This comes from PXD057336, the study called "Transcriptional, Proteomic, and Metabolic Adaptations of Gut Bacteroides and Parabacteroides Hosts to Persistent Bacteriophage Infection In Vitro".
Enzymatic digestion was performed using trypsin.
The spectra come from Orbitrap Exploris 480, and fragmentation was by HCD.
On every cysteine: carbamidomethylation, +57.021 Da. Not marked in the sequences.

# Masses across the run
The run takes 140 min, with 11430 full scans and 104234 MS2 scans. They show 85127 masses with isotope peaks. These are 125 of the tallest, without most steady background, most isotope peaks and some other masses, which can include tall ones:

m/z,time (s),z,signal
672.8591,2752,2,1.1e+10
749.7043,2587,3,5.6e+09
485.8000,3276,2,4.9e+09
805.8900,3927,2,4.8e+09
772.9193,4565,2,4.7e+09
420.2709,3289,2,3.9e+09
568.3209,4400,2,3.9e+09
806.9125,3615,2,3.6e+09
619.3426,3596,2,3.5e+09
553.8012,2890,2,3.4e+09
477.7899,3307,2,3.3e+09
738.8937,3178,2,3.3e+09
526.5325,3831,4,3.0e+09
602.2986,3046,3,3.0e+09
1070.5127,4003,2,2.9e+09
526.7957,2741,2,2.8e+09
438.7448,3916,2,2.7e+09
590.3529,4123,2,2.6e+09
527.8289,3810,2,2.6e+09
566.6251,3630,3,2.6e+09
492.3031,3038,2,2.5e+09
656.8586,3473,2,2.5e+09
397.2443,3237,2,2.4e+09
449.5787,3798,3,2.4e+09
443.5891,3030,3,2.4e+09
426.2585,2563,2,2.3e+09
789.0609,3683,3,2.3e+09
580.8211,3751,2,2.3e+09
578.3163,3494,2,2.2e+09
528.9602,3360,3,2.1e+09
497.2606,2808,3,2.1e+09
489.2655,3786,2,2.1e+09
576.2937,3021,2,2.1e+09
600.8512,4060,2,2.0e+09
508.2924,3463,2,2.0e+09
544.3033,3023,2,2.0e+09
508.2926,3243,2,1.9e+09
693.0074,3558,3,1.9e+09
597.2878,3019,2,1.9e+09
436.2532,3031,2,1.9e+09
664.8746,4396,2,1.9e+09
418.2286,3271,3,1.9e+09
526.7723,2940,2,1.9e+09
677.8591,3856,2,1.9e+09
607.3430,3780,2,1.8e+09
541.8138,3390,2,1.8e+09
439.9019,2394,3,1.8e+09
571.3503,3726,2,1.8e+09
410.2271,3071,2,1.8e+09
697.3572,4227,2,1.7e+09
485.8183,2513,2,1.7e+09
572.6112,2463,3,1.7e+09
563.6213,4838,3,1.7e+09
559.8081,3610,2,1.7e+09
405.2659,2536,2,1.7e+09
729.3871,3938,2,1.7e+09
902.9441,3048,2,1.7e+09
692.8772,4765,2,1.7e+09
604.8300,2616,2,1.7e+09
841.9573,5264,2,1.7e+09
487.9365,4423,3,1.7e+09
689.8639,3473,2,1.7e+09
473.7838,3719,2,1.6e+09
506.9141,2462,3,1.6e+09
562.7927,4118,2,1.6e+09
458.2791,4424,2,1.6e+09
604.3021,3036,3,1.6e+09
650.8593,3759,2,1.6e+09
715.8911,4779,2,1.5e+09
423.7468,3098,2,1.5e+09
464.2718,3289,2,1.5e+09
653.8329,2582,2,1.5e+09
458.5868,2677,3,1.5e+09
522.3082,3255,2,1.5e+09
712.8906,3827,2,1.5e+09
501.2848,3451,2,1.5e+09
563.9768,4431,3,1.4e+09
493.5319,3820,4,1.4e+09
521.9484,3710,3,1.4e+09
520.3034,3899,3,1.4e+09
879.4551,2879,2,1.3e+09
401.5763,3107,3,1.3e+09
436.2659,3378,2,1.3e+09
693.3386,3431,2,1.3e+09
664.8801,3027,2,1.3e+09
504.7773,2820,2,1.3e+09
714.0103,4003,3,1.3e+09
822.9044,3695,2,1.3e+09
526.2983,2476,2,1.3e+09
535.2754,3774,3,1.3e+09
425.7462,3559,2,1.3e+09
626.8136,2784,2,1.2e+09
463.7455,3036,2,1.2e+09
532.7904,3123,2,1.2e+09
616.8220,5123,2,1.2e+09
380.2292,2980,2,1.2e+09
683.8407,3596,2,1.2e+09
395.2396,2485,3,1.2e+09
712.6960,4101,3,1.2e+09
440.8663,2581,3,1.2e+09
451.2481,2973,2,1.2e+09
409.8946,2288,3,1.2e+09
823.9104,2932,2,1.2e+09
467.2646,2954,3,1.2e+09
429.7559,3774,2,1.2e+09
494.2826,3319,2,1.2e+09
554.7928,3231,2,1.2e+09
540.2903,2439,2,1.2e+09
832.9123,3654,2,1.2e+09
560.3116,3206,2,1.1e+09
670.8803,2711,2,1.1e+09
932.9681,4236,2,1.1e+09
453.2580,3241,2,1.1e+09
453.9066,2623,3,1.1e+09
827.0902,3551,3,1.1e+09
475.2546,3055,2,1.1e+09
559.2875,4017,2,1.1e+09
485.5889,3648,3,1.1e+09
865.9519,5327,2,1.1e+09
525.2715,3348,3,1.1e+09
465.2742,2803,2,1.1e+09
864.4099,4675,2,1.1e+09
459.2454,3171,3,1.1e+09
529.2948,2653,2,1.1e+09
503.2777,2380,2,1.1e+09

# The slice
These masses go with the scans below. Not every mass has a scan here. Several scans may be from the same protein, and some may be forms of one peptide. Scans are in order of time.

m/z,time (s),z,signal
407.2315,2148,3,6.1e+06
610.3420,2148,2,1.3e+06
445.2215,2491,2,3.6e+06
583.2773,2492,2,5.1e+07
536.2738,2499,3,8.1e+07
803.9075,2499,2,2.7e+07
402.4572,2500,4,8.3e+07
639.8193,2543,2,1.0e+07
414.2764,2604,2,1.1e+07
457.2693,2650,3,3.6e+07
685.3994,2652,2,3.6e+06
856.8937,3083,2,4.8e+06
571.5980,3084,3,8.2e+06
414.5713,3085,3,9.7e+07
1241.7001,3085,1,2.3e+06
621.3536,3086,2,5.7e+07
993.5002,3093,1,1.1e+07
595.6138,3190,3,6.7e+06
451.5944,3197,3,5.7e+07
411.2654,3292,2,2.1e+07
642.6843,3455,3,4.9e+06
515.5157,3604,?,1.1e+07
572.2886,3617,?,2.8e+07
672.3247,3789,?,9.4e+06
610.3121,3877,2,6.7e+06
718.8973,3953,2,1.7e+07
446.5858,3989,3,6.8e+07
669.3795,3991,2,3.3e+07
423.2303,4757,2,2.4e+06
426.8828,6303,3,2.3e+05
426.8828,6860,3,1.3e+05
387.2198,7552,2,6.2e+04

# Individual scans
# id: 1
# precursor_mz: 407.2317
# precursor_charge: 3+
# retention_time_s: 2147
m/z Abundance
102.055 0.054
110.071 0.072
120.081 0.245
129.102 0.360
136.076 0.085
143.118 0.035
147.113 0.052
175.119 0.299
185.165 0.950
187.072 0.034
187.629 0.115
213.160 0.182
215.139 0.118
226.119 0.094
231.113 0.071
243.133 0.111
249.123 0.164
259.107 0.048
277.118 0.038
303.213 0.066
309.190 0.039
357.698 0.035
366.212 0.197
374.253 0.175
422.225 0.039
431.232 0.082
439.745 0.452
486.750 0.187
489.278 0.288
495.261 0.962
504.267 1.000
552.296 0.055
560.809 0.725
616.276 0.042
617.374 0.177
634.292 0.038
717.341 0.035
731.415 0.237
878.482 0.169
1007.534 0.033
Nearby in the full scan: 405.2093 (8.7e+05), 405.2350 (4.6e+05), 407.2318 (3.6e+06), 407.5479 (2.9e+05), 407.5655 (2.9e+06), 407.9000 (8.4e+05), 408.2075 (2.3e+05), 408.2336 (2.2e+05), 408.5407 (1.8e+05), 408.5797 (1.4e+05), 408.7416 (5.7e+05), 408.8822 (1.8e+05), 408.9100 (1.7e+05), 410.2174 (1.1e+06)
Ranking:
#1 VIEFNKDAKR - 0.99
Source protein: Small ribosomal subunit protein bS1 (DW712_15635, A0A414L768, Bacteroides intestinalis)
Peak annotations: y1 175.119, y2 303.213, y3 374.253, y3(2+) 187.629, y5 617.374, y5(2+) 309.190, y7 878.482, y7(2+) 439.745, y8 1007.534, y8(2+) 504.267, y9(2+) 560.809, b2 213.160, b6 731.415, b6(2+) 366.212, y7-NH3(2+) 431.232, y8-H2O(2+) 495.261, y9-NH3(2+) 552.296, b6-NH3(2+) 357.698, a2 185.165, int. DA 187.072, int. IE-CO 215.139, int. IE 243.133, int. EF-CO 249.123, int. EF-H2O 259.107, int. EF 277.118, imm E 102.055, imm F 120.081

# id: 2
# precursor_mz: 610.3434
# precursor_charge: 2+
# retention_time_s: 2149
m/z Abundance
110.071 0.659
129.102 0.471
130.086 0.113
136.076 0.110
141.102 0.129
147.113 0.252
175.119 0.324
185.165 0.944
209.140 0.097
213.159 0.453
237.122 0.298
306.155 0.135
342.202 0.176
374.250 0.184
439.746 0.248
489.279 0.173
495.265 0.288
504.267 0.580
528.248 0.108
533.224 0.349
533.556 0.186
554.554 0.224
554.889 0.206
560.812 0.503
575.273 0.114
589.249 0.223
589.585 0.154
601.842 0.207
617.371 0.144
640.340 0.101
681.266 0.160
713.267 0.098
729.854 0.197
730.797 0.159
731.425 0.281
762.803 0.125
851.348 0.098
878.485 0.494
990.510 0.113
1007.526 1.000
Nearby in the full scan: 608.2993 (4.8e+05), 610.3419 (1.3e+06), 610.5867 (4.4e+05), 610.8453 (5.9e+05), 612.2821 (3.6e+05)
The same neutral mass as scan 1, at another charge and at about the same time. The peaks in common include that scan's y1, y3, y5, y7, y7(2+), y8, y8(2+) and y9(2+).
Ranking:
#1 VIEFNKDAKR - 0.99
Source protein: Small ribosomal subunit protein bS1 (DW712_15635, A0A414L768, Bacteroides intestinalis)
Peak annotations: y1 175.119, y3 374.250, y5 617.371, y7 878.485, y7(2+) 439.746, y8 1007.526, y8(2+) 504.267, y9(2+) 560.812, b2 213.159, b3 342.202, y8-H2O(2+) 495.265, a2 185.165

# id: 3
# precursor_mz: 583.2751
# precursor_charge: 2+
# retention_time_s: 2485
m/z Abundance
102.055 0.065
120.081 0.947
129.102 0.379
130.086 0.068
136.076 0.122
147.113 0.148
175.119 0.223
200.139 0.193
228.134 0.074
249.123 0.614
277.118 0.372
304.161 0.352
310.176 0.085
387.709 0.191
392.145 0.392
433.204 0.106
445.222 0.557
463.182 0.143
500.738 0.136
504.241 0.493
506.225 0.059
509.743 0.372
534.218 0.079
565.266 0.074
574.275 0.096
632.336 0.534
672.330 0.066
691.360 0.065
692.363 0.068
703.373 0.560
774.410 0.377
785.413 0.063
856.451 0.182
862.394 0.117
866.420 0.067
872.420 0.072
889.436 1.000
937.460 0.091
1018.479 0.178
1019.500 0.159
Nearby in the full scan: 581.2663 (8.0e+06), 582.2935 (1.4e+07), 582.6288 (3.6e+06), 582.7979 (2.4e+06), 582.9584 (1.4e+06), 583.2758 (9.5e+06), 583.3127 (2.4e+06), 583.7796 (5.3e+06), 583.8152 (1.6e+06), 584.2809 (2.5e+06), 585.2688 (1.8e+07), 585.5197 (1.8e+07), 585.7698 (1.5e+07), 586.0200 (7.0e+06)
Ranking:
#1 FEDAAKAEER - 0.99
Source protein: Small ribosomal subunit protein bS1 (DW712_15635, A0A414L768, Bacteroides intestinalis)
Peak annotations: y1 175.119, y2 304.161, y3 433.204, y4 504.241, y5 632.336, y6 703.373, y7 774.410, y7(2+) 387.709, y8 889.436, y8(2+) 445.222, y9 1018.479, y9(2+) 509.743, b2 277.118, b3 392.145, b4 463.182, b5 534.218, b8 862.394, y9-H2O(2+) 500.738, a2 249.123, a5 506.225, prec-H2O(2+) 574.275, int. AK 200.139, imm E 102.055, imm F 120.081

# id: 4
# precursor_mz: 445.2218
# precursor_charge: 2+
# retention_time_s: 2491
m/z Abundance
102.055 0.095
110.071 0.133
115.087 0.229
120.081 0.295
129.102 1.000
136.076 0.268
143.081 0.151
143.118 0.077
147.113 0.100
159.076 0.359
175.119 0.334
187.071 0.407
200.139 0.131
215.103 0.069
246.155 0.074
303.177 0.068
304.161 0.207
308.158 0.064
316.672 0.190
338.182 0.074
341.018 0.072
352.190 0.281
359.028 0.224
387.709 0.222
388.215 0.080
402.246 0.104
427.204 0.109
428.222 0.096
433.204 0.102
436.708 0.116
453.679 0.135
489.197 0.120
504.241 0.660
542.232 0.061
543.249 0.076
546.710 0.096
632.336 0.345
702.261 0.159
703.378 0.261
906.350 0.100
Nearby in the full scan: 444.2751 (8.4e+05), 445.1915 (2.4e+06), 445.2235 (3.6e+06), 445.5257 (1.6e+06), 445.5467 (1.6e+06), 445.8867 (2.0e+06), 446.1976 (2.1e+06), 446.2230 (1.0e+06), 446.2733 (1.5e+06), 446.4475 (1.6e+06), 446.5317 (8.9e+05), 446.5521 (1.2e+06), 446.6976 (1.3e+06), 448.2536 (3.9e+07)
Compared with scan 3, this peptide measures about 276.11 Da lighter. The two peak together, so the shorter may have broken off the longer in the ion source. Shared peaks include that scan's y1, y2, y3, y4, y5, y6 and y7(2+). Moved by the same mass: that scan's b4 to 187.071 (b2 here).
Ranking:
#1 DAAKAEER - 0.99
Source protein: Small ribosomal subunit protein bS1 (DW712_15635, A0A414L768, Bacteroides intestinalis)
Peak annotations: y1 175.119, y2 304.161, y3 433.204, y4 504.241, y5 632.336, y5(2+) 316.672, y6 703.378, y6(2+) 352.190, y7(2+) 387.709, b2 187.071, y5-NH3(2+) 308.158, a2 159.076, prec-NH3(2+) 436.708, int. AA-CO 115.087, int. AA 143.081, int. AK 200.139, imm E 102.055

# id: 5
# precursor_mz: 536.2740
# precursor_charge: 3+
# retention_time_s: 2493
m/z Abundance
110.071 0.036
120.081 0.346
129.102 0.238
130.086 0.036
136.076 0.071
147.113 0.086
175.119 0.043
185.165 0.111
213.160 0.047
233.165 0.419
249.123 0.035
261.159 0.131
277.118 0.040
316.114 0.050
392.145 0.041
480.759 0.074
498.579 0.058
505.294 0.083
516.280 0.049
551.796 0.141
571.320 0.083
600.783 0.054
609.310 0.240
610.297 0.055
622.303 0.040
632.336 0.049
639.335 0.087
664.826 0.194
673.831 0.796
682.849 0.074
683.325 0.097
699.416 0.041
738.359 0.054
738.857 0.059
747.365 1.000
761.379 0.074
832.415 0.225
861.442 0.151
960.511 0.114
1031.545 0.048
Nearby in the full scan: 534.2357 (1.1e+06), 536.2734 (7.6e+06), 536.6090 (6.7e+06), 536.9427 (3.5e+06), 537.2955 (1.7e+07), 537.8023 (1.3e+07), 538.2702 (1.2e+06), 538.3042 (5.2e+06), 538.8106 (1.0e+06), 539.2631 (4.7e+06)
Ranking:
#1 IFEDAAKAEERAEK - 0.99
Source protein: Small ribosomal subunit protein bS1 (DW712_15635, A0A414L768, Bacteroides intestinalis)
Peak annotations: y1 147.113, y5 632.336, y6 761.379, y7 832.415, y8 960.511, y8(2+) 480.759, y9 1031.545, y9(2+) 516.280, y10(2+) 551.796, y11(2+) 609.310, y12(2+) 673.831, y13(2+) 747.365, y13(3+) 498.579, b2 261.159, y1-H2O 129.102, y1-NH3 130.086, y12-H2O(2+) 664.826, y13-H2O(2+) 738.359, y13-NH3(2+) 738.857, b11-NH3(2+) 622.303, a2 233.165, int. FE-CO 249.123, int. FE 277.118, int. EDA 316.114, int. FED 392.145, imm F 120.081

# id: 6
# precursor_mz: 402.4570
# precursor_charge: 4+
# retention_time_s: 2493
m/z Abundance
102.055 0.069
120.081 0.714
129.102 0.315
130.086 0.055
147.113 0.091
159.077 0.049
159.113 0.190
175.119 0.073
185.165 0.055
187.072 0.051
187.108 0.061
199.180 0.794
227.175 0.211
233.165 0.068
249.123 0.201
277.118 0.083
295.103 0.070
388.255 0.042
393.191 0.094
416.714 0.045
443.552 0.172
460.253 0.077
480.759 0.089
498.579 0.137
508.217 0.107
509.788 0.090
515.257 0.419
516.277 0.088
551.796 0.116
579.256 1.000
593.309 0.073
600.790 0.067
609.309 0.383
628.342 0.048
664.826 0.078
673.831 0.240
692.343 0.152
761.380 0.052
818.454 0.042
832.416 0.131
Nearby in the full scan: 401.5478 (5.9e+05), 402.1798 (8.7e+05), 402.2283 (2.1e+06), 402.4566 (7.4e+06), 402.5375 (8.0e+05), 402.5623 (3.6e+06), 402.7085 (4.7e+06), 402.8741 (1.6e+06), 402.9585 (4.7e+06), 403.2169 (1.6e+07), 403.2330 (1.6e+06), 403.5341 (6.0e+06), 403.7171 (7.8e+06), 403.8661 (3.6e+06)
Same neutral mass as scan 5, at another charge and at about the same time. Shared peaks include that scan's y6, y7, y8(2+), y9(2+), y10(2+), y11(2+), y12(2+) and y13(3+).
Ranking:
#1 IFEDAAKAEERAEK - 0.99
Source protein: Small ribosomal subunit protein bS1 (DW712_15635, A0A414L768, Bacteroides intestinalis)
Peak annotations: y1 147.113, y6 761.380, y7 832.416, y7(2+) 416.714, y8(2+) 480.759, y9(2+) 516.277, y10(2+) 551.796, y11(2+) 609.309, y12(2+) 673.831, y13(3+) 498.579, y1-H2O 129.102, y1-NH3 130.086, y11-NH3(2+) 600.790, y12-H2O(2+) 664.826, a2 233.165, imm E 102.055, imm F 120.081
Probably mixed in: LIADAM[Oxidation]R, charge 2, m/z 403.22; its peaks: y1 175.119, b2 227.175, y3 393.191, y4 508.217, y5 579.256, y6 692.343

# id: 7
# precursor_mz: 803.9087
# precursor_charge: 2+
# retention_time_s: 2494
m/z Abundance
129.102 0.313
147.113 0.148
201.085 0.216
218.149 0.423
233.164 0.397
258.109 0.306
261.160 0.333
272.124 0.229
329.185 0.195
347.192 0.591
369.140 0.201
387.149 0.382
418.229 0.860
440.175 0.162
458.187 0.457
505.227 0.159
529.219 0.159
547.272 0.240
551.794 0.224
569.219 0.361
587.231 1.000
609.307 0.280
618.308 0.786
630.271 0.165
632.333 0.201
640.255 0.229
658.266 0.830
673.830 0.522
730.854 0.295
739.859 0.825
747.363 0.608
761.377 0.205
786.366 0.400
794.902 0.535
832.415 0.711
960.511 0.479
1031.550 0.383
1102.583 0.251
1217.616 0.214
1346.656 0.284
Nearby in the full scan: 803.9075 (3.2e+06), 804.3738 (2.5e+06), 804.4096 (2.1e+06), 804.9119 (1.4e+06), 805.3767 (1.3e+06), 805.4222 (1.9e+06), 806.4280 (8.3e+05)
Same neutral mass as scan 5, at another charge and at about the same time. The peaks in common include that scan's y6, y7, y8, y9, y10(2+), y11(2+), y12(2+) and y13(2+).
Ranking:
#1 IFEDAAKAEERAEK - 0.99
Source protein: Small ribosomal subunit protein bS1 (DW712_15635, A0A414L768, Bacteroides intestinalis)
Peak annotations: y1 147.113, y3 347.192, y5 632.333, y6 761.377, y7 832.415, y8 960.511, y9 1031.550, y10 1102.583, y10(2+) 551.794, y11 1217.616, y11(2+) 609.307, y12 1346.656, y12(2+) 673.830, y13(2+) 747.363, b2 261.160, b4 505.227, b13(2+) 730.854, y1-H2O 129.102, y3-H2O 329.185, a2 233.164, prec-H2O(2+) 794.902, int. AE 201.085, int. DAA 258.109, int. EDAA 387.149

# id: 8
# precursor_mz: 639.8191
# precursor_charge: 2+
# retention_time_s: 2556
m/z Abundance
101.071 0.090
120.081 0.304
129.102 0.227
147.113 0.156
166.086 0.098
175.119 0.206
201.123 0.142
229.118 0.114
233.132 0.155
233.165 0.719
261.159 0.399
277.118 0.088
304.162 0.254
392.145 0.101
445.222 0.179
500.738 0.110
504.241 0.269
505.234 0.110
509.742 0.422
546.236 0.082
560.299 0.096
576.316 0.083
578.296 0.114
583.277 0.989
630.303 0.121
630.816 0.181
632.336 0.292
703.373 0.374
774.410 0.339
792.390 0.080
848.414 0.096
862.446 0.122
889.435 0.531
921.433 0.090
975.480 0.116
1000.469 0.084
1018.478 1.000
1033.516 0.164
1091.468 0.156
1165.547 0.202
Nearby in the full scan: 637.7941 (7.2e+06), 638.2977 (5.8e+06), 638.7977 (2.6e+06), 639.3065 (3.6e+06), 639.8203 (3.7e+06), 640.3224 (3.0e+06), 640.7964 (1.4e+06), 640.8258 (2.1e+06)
Relative to scan 3, the neutral mass is about 113.09 Da heavier. The peaks in common include that scan's y4, y5, y6, y7, y8, y8(2+), y9 and y9(2+). Moved by the same mass: scan 3's b3 to 505.234 (b4 here), b8 to 975.480 (b9 here).
Ranking:
#1 IFEDAAKAEER - 0.99
Source protein: Small ribosomal subunit protein bS1 (DW712_15635, A0A414L768, Bacteroides intestinalis)
Peak annotations: y1 175.119, y2 304.162, y4 504.241, y5 632.336, y6 703.373, y7 774.410, y8 889.435, y8(2+) 445.222, y9 1018.478, y9(2+) 509.742, y10 1165.547, y10(2+) 583.277, b2 261.159, b4 505.234, b9 975.480, y9-H2O 1000.469, y9-H2O(2+) 500.738, a2 233.165, prec-H2O(2+) 630.816, int. FE 277.118, int. FED 392.145, imm F 120.081

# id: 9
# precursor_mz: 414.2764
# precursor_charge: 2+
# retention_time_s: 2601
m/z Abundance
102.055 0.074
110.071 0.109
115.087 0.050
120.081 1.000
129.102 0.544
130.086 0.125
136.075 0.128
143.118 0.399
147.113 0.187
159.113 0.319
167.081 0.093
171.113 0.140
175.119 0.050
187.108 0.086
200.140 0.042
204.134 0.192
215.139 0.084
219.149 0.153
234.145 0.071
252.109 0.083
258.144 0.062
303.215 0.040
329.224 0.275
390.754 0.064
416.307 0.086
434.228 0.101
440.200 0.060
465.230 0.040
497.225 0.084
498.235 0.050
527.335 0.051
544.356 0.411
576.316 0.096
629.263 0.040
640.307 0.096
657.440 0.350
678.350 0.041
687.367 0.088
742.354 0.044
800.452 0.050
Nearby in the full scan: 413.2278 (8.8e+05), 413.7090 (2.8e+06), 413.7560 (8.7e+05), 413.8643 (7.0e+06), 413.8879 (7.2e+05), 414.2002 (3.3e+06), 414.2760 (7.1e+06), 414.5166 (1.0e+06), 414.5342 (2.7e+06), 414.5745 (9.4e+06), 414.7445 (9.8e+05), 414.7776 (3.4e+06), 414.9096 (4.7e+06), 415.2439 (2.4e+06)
Ranking:
#1 GLIQLRK - 0.65
Peak annotations: y1 147.113, y2 303.215, y4 544.356, y5 657.440, y5(2+) 329.224, b2 171.113, y1-H2O 129.102, y1-NH3 130.086, y4-NH3 527.335, a2 143.118

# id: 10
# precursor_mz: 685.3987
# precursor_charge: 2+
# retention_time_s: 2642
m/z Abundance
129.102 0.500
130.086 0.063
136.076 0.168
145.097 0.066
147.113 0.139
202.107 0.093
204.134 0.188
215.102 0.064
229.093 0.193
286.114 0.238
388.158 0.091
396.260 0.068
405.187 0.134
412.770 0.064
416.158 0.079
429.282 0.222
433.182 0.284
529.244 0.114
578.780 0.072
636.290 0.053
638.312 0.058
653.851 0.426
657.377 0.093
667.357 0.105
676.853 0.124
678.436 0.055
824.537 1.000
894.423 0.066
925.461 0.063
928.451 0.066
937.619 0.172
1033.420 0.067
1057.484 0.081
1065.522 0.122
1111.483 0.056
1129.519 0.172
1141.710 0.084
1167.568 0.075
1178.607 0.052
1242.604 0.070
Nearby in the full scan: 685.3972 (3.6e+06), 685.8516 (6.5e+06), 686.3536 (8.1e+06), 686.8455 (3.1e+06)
Ranking:
#1 NNGFIPGIKPGKK - 0.99
Source protein: Protein translocase subunit SecY (secY, A0A6N2RD64, Bacteroides intestinalis)
Peak annotations: y1 147.113, y4 429.282, y8 824.537, y8(2+) 412.770, y9 937.619, y11 1141.710, b2 229.093, b3 286.114, b4 433.182, y1-H2O 129.102, y1-NH3 130.086, b4-NH3 416.158, b5-NH3 529.244, a4 405.187, int. PGIK 396.260
Probably mixed in: KIGM[Oxidation]TSVFSAEGK, charge 2, m/z 685.85; its peaks: y2 204.134, y6 638.312, y9 925.461, y11 1129.519, b11 1167.568, y12 1242.604

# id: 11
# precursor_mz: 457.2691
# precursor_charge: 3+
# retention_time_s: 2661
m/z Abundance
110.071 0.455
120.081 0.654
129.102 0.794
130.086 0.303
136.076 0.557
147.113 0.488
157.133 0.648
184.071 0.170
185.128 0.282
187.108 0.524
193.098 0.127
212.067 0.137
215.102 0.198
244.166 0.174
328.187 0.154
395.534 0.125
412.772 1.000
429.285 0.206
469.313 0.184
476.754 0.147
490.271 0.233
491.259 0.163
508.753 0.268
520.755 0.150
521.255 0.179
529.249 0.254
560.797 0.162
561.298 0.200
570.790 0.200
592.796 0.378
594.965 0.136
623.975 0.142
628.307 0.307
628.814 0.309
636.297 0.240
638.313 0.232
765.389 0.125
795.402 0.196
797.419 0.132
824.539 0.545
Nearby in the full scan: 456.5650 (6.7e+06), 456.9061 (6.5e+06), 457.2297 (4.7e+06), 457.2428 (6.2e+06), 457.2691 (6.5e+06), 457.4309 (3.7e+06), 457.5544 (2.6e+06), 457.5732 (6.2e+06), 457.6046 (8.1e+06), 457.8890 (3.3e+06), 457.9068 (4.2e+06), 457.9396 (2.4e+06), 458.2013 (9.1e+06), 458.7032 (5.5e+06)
The same neutral mass as scan 10, at another charge and at about the same time. Recurring here: scan 10's y1, y4, y8 and y8(2+).
Ranking:
#1 NNGFIPGIKPGKK - 0.90
Source protein: Protein translocase subunit SecY (secY, A0A6N2RD64, Bacteroides intestinalis)
Peak annotations: y1 147.113, y4 429.285, y8 824.539, y8(2+) 412.772, y9(2+) 469.313, y1-H2O 129.102, y1-NH3 130.086, b2-NH3 212.067, b5-NH3 529.249, b8-H2O 795.402, imm F 120.081

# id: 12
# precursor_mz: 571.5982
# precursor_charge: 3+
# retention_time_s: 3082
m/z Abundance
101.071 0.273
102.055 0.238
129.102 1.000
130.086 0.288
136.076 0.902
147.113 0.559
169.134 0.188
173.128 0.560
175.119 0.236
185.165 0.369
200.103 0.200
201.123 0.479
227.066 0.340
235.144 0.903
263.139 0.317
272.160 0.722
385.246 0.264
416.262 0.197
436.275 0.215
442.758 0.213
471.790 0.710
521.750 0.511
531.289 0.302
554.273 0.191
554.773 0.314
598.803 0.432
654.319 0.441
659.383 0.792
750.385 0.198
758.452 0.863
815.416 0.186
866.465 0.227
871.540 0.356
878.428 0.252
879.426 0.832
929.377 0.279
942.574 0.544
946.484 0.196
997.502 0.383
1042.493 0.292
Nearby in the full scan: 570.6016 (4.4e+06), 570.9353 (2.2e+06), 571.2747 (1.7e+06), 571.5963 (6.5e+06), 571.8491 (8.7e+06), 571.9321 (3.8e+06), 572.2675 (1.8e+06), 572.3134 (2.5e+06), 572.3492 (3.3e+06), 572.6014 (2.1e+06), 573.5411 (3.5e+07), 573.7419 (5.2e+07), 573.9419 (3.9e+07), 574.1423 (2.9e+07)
Ranking:
#1 EDGSQAQMDEKLSFK - 0.90
Source protein: Small ribosomal subunit protein bS1 (DW712_15635, A0A414L768, Bacteroides intestinalis)
Peak annotations: y1 147.113, y7 866.465, y8 997.502, y10(2+) 598.803, y1-H2O 129.102, y1-NH3 130.086, y9-H2O(2+) 554.273, y9-NH3(2+) 554.773, y11-NH3(2+) 654.319, b2-H2O 227.066, a1 102.055, imm Q 101.071
Probably mixed in: SLALVKDQLR, charge 2, m/z 571.85; its peaks: y1 175.119, b2 201.123, b3 272.160, b4 385.246, y3 416.262, y4 531.289, y5 659.383, y6 758.452, y7 871.540, y8 942.574

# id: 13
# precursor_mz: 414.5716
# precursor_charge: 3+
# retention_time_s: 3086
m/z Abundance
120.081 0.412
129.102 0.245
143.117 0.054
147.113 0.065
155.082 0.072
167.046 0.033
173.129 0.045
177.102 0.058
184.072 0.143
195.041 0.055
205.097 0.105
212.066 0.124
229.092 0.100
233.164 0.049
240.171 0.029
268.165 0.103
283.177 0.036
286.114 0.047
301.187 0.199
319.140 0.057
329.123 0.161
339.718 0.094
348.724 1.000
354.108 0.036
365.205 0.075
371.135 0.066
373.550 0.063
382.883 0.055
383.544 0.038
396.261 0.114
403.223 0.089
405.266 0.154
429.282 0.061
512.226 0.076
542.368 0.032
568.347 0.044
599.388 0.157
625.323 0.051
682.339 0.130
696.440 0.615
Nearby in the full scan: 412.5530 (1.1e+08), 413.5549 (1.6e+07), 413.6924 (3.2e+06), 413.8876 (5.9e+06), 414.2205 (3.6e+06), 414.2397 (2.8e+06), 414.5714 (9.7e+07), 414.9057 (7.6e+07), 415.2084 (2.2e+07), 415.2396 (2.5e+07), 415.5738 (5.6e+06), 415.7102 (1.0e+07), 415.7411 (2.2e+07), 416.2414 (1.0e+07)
Against scan 10, the neutral mass is about 128.09 Da lighter. The peaks in common include scan 10's b2, b3 and y1. Shifted by that mass, divided by the ion's charge: scan 10's y4 to 301.187 (y3 here), y8 to 696.440 (y7 here), y8(2+) to 348.724 (y7(2+) here).
Ranking:
#1 NNGFIPGIKPGK - 0.99
Source protein: Protein translocase subunit SecY (secY, A0A6N2RD64, Bacteroides intestinalis)
Peak annotations: y1 147.113, y3 301.187, y4 429.282, y5 542.368, y6 599.388, y7 696.440, y7(2+) 348.724, y8(2+) 405.266, b2 229.092, b3 286.114, y1-H2O 129.102, y3-H2O 283.177, b2-NH3 212.066, int. PG 155.082, int. GF-CO 177.102, int. GF 205.097, int. IPG 268.165, int. NGF 319.140, int. PGIK 396.261, imm F 120.081

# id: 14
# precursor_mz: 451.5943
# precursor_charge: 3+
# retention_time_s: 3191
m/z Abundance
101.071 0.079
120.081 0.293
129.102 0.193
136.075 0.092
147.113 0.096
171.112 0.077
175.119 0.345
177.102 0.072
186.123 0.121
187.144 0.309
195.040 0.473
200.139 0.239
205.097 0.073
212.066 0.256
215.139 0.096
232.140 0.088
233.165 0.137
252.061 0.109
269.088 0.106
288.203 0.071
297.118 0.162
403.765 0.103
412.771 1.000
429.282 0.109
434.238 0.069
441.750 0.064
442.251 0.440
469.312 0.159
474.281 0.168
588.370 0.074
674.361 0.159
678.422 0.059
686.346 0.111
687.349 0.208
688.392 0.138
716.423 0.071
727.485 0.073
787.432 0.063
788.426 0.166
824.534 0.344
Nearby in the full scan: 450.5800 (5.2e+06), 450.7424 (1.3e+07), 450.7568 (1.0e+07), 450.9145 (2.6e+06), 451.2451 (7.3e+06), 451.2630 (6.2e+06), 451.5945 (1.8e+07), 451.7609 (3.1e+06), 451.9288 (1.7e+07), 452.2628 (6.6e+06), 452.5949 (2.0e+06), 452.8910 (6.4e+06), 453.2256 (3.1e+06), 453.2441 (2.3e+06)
Ranking:
#1 N[Ammonia-loss]NGFIPGIKPGKK - 0.35
#2 NN[Ammonia-loss]GFIPGIKPGKK - 0.35
Localization is not certain.
Source protein: Protein translocase subunit SecY (secY, A0A6N2RD64, Bacteroides intestinalis), if the peptide is right
Peak annotations, assuming the first: y1 147.113, y4 429.282, y7 727.485, y8 824.534, y8(2+) 412.771, y9(2+) 469.312, b2 212.066, b3 269.088, y1-H2O 129.102, b2-NH3 195.040, b3-NH3 252.061, int. GI 171.112, int. GF-CO 177.102, int. GK 186.123, int. GF 205.097, imm F 120.081

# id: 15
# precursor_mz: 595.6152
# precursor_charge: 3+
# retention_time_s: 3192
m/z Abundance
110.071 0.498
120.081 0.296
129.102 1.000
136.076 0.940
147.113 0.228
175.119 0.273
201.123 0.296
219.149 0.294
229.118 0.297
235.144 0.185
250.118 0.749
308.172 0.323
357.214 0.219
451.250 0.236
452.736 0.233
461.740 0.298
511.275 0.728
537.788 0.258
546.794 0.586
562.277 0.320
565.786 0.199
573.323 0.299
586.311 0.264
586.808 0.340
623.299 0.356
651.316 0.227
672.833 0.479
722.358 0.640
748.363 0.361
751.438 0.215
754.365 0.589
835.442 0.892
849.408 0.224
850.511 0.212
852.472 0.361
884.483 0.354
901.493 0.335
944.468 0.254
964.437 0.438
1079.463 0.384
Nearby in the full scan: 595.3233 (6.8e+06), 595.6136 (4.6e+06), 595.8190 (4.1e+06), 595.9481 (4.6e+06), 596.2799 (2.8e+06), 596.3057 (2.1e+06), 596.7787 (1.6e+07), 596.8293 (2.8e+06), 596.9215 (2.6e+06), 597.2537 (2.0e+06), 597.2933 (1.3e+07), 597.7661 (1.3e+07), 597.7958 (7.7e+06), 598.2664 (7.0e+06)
Ranking:
#1 NYYVDNDPDKGVMVR - 0.90
Source protein: Homoserine O-acetyltransferase (metAA, A0A414L5Z7, Bacteroides intestinalis)
Peak annotations: y1 175.119, y8 901.493, y8(2+) 451.250, y10(2+) 565.786, y11(2+) 623.299, y12(2+) 672.833, y13(2+) 754.365, a2 250.118, imm Y 136.076

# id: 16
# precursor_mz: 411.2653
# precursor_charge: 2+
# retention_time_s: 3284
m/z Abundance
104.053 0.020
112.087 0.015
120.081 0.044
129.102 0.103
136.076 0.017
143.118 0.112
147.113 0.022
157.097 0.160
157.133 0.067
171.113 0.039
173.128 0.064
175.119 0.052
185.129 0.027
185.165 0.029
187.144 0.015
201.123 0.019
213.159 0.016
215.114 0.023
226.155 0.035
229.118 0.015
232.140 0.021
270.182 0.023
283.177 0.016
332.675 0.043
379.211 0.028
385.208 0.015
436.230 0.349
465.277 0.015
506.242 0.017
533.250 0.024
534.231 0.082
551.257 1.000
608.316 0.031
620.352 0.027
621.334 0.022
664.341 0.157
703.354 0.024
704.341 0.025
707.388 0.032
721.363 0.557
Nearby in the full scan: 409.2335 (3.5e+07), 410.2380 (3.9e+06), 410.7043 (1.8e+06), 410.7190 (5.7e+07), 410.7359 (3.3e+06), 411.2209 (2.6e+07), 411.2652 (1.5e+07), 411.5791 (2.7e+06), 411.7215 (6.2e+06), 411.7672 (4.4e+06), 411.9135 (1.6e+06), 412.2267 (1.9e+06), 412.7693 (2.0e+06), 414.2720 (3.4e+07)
Ranking: none found

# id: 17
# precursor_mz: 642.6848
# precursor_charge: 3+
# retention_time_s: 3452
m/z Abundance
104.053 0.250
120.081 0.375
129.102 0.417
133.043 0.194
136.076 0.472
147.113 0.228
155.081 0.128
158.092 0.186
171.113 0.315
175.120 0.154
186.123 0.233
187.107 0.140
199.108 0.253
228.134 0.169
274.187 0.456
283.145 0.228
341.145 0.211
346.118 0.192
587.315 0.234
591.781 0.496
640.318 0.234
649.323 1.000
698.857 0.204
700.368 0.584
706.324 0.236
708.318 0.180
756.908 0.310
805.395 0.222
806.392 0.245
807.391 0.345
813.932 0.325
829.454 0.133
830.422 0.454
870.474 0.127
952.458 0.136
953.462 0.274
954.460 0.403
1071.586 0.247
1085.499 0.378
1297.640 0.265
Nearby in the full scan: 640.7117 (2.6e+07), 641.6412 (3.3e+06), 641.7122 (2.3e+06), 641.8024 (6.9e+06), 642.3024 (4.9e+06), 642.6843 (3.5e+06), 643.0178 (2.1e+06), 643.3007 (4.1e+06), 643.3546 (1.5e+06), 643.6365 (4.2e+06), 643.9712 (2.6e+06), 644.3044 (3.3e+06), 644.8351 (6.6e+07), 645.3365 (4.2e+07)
Ranking:
#1 VSLNLGSNAQINKPTDVR - 0.90
Source protein: Glycoside hydrolase family 95 protein (DWZ95_11465, A0A415N8R1, Bacteroides intestinalis)
Peak annotations: y1 175.120, y2 274.187, y5 587.315, y7 829.454, y13(2+) 700.368, y14(2+) 756.908, y15(2+) 813.932, y16(2+) 870.474, b2 187.107, y1-NH3 158.092

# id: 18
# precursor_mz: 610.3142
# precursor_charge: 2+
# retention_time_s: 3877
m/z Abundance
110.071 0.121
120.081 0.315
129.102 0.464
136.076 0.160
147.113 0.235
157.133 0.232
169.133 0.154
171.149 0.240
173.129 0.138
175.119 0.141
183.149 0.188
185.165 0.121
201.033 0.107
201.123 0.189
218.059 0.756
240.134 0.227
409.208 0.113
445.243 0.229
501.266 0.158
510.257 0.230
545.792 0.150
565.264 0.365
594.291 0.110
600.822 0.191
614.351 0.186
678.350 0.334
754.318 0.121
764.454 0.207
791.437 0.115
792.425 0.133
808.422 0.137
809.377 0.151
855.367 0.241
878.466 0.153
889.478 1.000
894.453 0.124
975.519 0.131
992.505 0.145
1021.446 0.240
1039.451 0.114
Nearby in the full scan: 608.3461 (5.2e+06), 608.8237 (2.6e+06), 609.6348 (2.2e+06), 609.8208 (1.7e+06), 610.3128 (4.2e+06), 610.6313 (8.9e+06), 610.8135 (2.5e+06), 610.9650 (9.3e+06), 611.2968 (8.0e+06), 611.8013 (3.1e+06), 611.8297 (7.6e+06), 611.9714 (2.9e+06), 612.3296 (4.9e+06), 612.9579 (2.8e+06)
Ranking:
#1 GCIPGSTITWK - 0.75
Source protein: DUF5000 domain-containing protein (DWX27_11920, A0AAQ0LSB6, Bacteroides intestinalis), if the peptide is right
Peak annotations: y1 147.113, y7 792.425, y8 889.478, y8(2+) 445.243, b2 218.059, y1-H2O 129.102
Probably mixed in: VVEHECTPSILGM[Oxidation]VDK, charge 3, m/z 610.63; its peaks: y5 565.264, b5 594.291, y6 678.350, b6 754.318, y7 791.437, b7 855.367, y8 878.466, y9 975.519, b9 1039.451

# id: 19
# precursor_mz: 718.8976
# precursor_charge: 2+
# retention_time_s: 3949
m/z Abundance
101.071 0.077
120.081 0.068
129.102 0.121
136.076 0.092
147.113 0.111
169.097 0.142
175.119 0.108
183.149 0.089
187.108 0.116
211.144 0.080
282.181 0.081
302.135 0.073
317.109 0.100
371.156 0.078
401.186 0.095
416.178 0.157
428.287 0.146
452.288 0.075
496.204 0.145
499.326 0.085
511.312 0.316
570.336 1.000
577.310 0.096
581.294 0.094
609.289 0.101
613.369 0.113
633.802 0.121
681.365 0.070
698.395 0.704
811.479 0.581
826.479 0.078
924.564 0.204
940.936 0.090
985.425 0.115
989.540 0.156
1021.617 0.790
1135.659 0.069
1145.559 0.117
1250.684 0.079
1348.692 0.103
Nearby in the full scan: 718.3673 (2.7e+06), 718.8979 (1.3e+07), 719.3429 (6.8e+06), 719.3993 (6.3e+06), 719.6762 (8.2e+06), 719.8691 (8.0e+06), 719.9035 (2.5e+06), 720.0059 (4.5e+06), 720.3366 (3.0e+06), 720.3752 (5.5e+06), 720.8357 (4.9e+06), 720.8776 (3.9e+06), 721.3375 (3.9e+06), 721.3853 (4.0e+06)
Ranking:
#1 VSDNPLLQPQGIR - 0.99
Source protein: Glycoside hydrolase family 95 protein (DWZ95_11465, A0A415N8R1, Bacteroides intestinalis)
Peak annotations: y1 175.119, y5 570.336, y6 698.395, y7 811.479, y8 924.564, y9 1021.617, y9(2+) 511.312, y10 1135.659, y11 1250.684, b2 187.108, b3 302.135, b4 416.178, y6-NH3 681.365, b2-H2O 169.097, b5-NH3 496.204, b6-NH3 609.289, int. PL-CO 183.149, int. PL 211.144, int. SDN 317.109, int. PLLQ 452.288, imm Q 101.071
Probably mixed in: EM[Oxidation]GIYNVGGPGVVK, charge 2, m/z 718.37; its peaks: y1 147.113, y5 499.326, y7 613.369, y9 826.479, y10 989.540

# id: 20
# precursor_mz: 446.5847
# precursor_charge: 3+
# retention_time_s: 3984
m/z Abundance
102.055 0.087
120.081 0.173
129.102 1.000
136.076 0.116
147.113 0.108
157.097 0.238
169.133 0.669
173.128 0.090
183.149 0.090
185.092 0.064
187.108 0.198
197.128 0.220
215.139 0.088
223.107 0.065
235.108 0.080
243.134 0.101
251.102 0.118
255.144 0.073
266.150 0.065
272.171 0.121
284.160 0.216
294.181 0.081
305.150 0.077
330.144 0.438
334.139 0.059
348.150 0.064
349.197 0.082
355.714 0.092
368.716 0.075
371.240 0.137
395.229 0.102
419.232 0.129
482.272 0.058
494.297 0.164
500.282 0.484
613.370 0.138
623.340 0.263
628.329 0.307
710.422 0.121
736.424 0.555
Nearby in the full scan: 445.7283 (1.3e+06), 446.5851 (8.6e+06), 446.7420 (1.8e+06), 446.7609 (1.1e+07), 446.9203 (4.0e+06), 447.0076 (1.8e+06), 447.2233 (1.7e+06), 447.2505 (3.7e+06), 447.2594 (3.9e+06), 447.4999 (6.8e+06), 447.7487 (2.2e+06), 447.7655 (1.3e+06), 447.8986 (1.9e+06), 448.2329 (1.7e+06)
Ranking:
#1 DVDKGLPIEVPR - 0.90
Source protein: Homoserine O-acetyltransferase (metAA, A0A414L5Z7, Bacteroides intestinalis)
Peak annotations: y2 272.171, y3 371.240, y4 500.282, y5 613.370, y6 710.422, y6(2+) 355.714, b6 628.329, y2-NH3 255.144, y4-H2O 482.272, a2 187.108, imm E 102.055
Probably mixed in: GVLEVTFK, charge 2, m/z 446.76; its peaks: y1 147.113, b2 157.097, y2 294.181, y3 395.229, y4 494.297, y5 623.340, y6 736.424

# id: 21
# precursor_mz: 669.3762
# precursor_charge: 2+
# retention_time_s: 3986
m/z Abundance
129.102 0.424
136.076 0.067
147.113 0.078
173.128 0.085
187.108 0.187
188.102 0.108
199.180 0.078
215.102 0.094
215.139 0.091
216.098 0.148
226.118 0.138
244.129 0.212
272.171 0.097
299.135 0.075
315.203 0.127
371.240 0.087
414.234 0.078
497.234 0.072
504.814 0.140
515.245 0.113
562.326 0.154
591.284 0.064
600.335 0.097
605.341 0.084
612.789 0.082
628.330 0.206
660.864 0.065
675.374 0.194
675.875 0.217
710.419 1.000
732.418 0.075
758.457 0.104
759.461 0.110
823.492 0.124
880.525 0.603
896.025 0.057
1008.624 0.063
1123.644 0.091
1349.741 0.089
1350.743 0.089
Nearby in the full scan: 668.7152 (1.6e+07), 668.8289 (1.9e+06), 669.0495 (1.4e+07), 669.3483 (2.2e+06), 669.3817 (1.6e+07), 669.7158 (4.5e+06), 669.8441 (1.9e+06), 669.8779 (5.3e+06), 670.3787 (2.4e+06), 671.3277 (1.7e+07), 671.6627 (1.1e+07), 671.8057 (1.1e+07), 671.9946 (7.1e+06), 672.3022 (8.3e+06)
Same neutral mass as scan 20, in a different charge state and at about the same time. Shared peaks include scan 20's b6, y2, y3 and y6.
Ranking:
#1 DVDKGLPIEVPR - 0.99
Source protein: Homoserine O-acetyltransferase (metAA, A0A414L5Z7, Bacteroides intestinalis)
Peak annotations: y2 272.171, y3 371.240, y6 710.419, y8 880.525, y9 1008.624, y9(2+) 504.814, y10 1123.644, y10(2+) 562.326, b2 215.102, b5 515.245, b6 628.330, b5-H2O 497.234, a2 187.108, a6 600.335, prec-NH3(2+) 660.864, int. DK 244.129, int. DKGL 414.234

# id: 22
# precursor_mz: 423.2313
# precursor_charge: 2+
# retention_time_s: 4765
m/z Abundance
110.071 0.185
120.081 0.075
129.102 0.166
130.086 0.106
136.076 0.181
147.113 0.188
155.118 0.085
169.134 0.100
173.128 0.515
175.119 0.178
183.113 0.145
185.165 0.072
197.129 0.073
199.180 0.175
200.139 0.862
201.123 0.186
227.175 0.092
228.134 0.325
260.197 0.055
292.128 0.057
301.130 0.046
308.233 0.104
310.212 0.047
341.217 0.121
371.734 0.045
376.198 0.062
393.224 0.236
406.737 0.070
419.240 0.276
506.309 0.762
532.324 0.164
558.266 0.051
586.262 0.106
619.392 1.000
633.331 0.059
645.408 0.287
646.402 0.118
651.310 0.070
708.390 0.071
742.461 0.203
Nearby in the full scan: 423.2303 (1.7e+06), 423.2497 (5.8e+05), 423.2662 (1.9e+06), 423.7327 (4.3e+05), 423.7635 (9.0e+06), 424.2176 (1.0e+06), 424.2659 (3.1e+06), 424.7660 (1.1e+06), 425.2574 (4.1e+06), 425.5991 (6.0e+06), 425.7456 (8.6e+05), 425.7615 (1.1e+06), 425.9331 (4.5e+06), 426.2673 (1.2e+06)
Ranking:
#1 HYDGLLK - 0.90
Source protein: Protein translocase subunit SecY (secY, A0A6N2RD64, Bacteroides intestinalis)
Peak annotations: y1 147.113, y2 260.197, y6 708.390, b2 301.130, b5 586.262, y1-H2O 129.102, y1-NH3 130.086, a5 558.266, imm H 110.071, imm Y 136.076
Probably mixed in: NLILFAR, charge 2, m/z 423.76; its peaks: y1 175.119, b2 228.134, b3 341.217, y3 393.224, y4 506.309, y5 619.392

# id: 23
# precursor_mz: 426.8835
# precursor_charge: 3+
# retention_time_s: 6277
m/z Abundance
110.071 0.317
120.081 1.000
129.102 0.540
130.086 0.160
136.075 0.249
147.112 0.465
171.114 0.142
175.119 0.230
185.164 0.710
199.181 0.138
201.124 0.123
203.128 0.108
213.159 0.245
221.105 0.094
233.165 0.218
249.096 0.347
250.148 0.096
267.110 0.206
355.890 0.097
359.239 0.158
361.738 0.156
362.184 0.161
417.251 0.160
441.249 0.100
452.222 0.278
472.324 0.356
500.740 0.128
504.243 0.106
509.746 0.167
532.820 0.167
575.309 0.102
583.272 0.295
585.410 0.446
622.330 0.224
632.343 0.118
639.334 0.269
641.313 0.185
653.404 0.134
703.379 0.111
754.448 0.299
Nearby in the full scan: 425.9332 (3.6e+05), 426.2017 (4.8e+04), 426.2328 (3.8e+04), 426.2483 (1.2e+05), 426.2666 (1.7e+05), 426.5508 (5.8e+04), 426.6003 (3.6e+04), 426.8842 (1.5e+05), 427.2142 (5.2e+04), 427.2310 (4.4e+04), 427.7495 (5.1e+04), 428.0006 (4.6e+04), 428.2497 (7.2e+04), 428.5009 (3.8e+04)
Same neutral mass as scan 8, in a different charge state, but 62 min later. The peaks in common include scan 8's y1, y4, y5, y6, y9(2+) and y10(2+).
Ranking:
#1 IFEDAAKAEER - 0.99
Source protein: Small ribosomal subunit protein bS1 (DW712_15635, A0A414L768, Bacteroides intestinalis)
Peak annotations: y1 175.119, y4 504.243, y5 632.343, y6 703.379, y9(2+) 509.746, y10(2+) 583.272, y9-H2O(2+) 500.740, a2 233.165, imm F 120.081

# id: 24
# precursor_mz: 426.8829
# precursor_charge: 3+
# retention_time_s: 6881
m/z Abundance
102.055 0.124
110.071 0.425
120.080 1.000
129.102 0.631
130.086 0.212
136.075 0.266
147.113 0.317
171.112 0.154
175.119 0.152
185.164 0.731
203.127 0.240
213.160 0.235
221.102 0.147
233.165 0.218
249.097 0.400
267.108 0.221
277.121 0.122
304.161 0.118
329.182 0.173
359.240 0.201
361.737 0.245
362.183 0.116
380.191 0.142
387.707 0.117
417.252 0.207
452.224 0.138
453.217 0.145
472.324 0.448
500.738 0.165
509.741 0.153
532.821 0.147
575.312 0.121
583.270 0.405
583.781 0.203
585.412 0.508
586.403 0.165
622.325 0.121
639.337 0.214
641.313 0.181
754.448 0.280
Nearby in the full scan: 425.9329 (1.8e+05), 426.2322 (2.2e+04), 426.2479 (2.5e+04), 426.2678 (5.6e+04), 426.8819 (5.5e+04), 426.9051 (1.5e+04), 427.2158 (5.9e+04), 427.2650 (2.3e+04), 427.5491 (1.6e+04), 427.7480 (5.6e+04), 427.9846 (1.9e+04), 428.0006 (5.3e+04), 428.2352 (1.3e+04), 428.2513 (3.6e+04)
Same precursor as scan 23, but 10 min later. The peaks in common include that scan's y1, y9(2+) and y10(2+).
Ranking:
#1 IFEDAAKAEER - 0.99
Source protein: Small ribosomal subunit protein bS1 (DW712_15635, A0A414L768, Bacteroides intestinalis)
Peak annotations: y1 175.119, y2 304.161, y7(2+) 387.707, y9(2+) 509.741, y10(2+) 583.270, y9-H2O(2+) 500.738, a2 233.165, int. KAE 329.182, imm E 102.055, imm F 120.080

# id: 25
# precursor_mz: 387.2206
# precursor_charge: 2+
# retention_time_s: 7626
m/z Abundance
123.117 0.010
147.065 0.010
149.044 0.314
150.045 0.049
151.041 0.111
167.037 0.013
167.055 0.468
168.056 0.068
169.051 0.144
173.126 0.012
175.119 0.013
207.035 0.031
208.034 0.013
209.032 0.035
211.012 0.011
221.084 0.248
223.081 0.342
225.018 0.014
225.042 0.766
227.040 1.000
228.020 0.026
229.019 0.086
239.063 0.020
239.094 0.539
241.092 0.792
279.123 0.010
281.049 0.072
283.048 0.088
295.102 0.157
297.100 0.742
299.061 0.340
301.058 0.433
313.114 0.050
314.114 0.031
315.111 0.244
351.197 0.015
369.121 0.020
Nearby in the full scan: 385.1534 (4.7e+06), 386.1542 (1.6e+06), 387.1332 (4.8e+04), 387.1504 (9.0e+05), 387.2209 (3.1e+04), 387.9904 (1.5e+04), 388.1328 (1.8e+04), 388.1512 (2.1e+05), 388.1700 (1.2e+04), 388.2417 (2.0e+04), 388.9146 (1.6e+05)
Ranking: not identified

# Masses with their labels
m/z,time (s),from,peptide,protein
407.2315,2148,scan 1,VIEFNKDAKR,Small ribosomal subunit protein bS1 (A0A414L768)
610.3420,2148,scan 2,VIEFNKDAKR,Small ribosomal subunit protein bS1 (A0A414L768)
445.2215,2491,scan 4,DAAKAEER,Small ribosomal subunit protein bS1 (A0A414L768)
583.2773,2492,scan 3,FEDAAKAEER,Small ribosomal subunit protein bS1 (A0A414L768)
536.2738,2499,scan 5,IFEDAAKAEERAEK,Small ribosomal subunit protein bS1 (A0A414L768)
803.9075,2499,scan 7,IFEDAAKAEERAEK,Small ribosomal subunit protein bS1 (A0A414L768)
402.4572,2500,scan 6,IFEDAAKAEERAEK,Small ribosomal subunit protein bS1 (A0A414L768)
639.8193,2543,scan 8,IFEDAAKAEER,Small ribosomal subunit protein bS1 (A0A414L768)
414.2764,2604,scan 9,GLIQLRK (uncertain),-
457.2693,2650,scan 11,NNGFIPGIKPGKK,secY
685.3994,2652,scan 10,NNGFIPGIKPGKK,secY
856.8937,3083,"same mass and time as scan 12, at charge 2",EDGSQAQMDEKLSFK,Small ribosomal subunit protein bS1 (A0A414L768)
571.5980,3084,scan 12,EDGSQAQMDEKLSFK,Small ribosomal subunit protein bS1 (A0A414L768)
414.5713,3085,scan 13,NNGFIPGIKPGK,secY
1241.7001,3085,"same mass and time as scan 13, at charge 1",NNGFIPGIKPGK,secY
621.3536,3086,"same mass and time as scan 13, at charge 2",NNGFIPGIKPGK,secY
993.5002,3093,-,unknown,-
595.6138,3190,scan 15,NYYVDNDPDKGVMVR,metAA
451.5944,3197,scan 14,N[Ammonia-loss]NGFIPGIKPGKK (only a guess),"secY, if the peptide is right"
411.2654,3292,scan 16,unknown,-
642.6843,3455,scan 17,VSLNLGSNAQINKPTDVR,Glycoside hydrolase family 95 protein (A0A415N8R1)
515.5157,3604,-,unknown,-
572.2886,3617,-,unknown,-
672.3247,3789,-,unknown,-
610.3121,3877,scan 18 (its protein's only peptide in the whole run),GCIPGSTITWK (uncertain),"DUF5000 domain-containing protein (A0AAQ0LSB6), if the peptide is right (rests on one peptide)"
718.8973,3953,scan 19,VSDNPLLQPQGIR,Glycoside hydrolase family 95 protein (A0A415N8R1)
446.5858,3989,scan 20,DVDKGLPIEVPR,metAA
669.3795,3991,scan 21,DVDKGLPIEVPR,metAA
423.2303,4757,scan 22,HYDGLLK,secY
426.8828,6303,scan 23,IFEDAAKAEER,Small ribosomal subunit protein bS1 (A0A414L768)
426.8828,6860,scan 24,IFEDAAKAEER,Small ribosomal subunit protein bS1 (A0A414L768)
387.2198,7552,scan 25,unknown,-

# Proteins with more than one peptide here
- Scans 1, 2, 3, 4, 5, 6, 7, 8, 12, 23 and 24: 6 peptides of Small ribosomal subunit protein bS1 (DW712_15635, A0A414L768, Bacteroides intestinalis). These scans cover residues 508-532 and 540-553 of its 598 residues.
- Scans 10, 11, 13 and 22: 3 peptides of Protein translocase subunit SecY (secY, A0A6N2RD64, Bacteroides intestinalis). These scans cover residues 345-357 and 427-433 of its 446 residues. Scan 14 may belong here too.
- Scans 15, 20 and 21: 2 peptides of Homoserine O-acetyltransferase (metAA, A0A414L5Z7, Bacteroides intestinalis). These scans cover residues 250-276 of its 305 residues.
- Scans 17 and 19: 2 peptides of Glycoside hydrolase family 95 protein (DWZ95_11465, A0A415N8R1, Bacteroides intestinalis). These scans cover residues 310-327 and 777-789 of its 830 residues.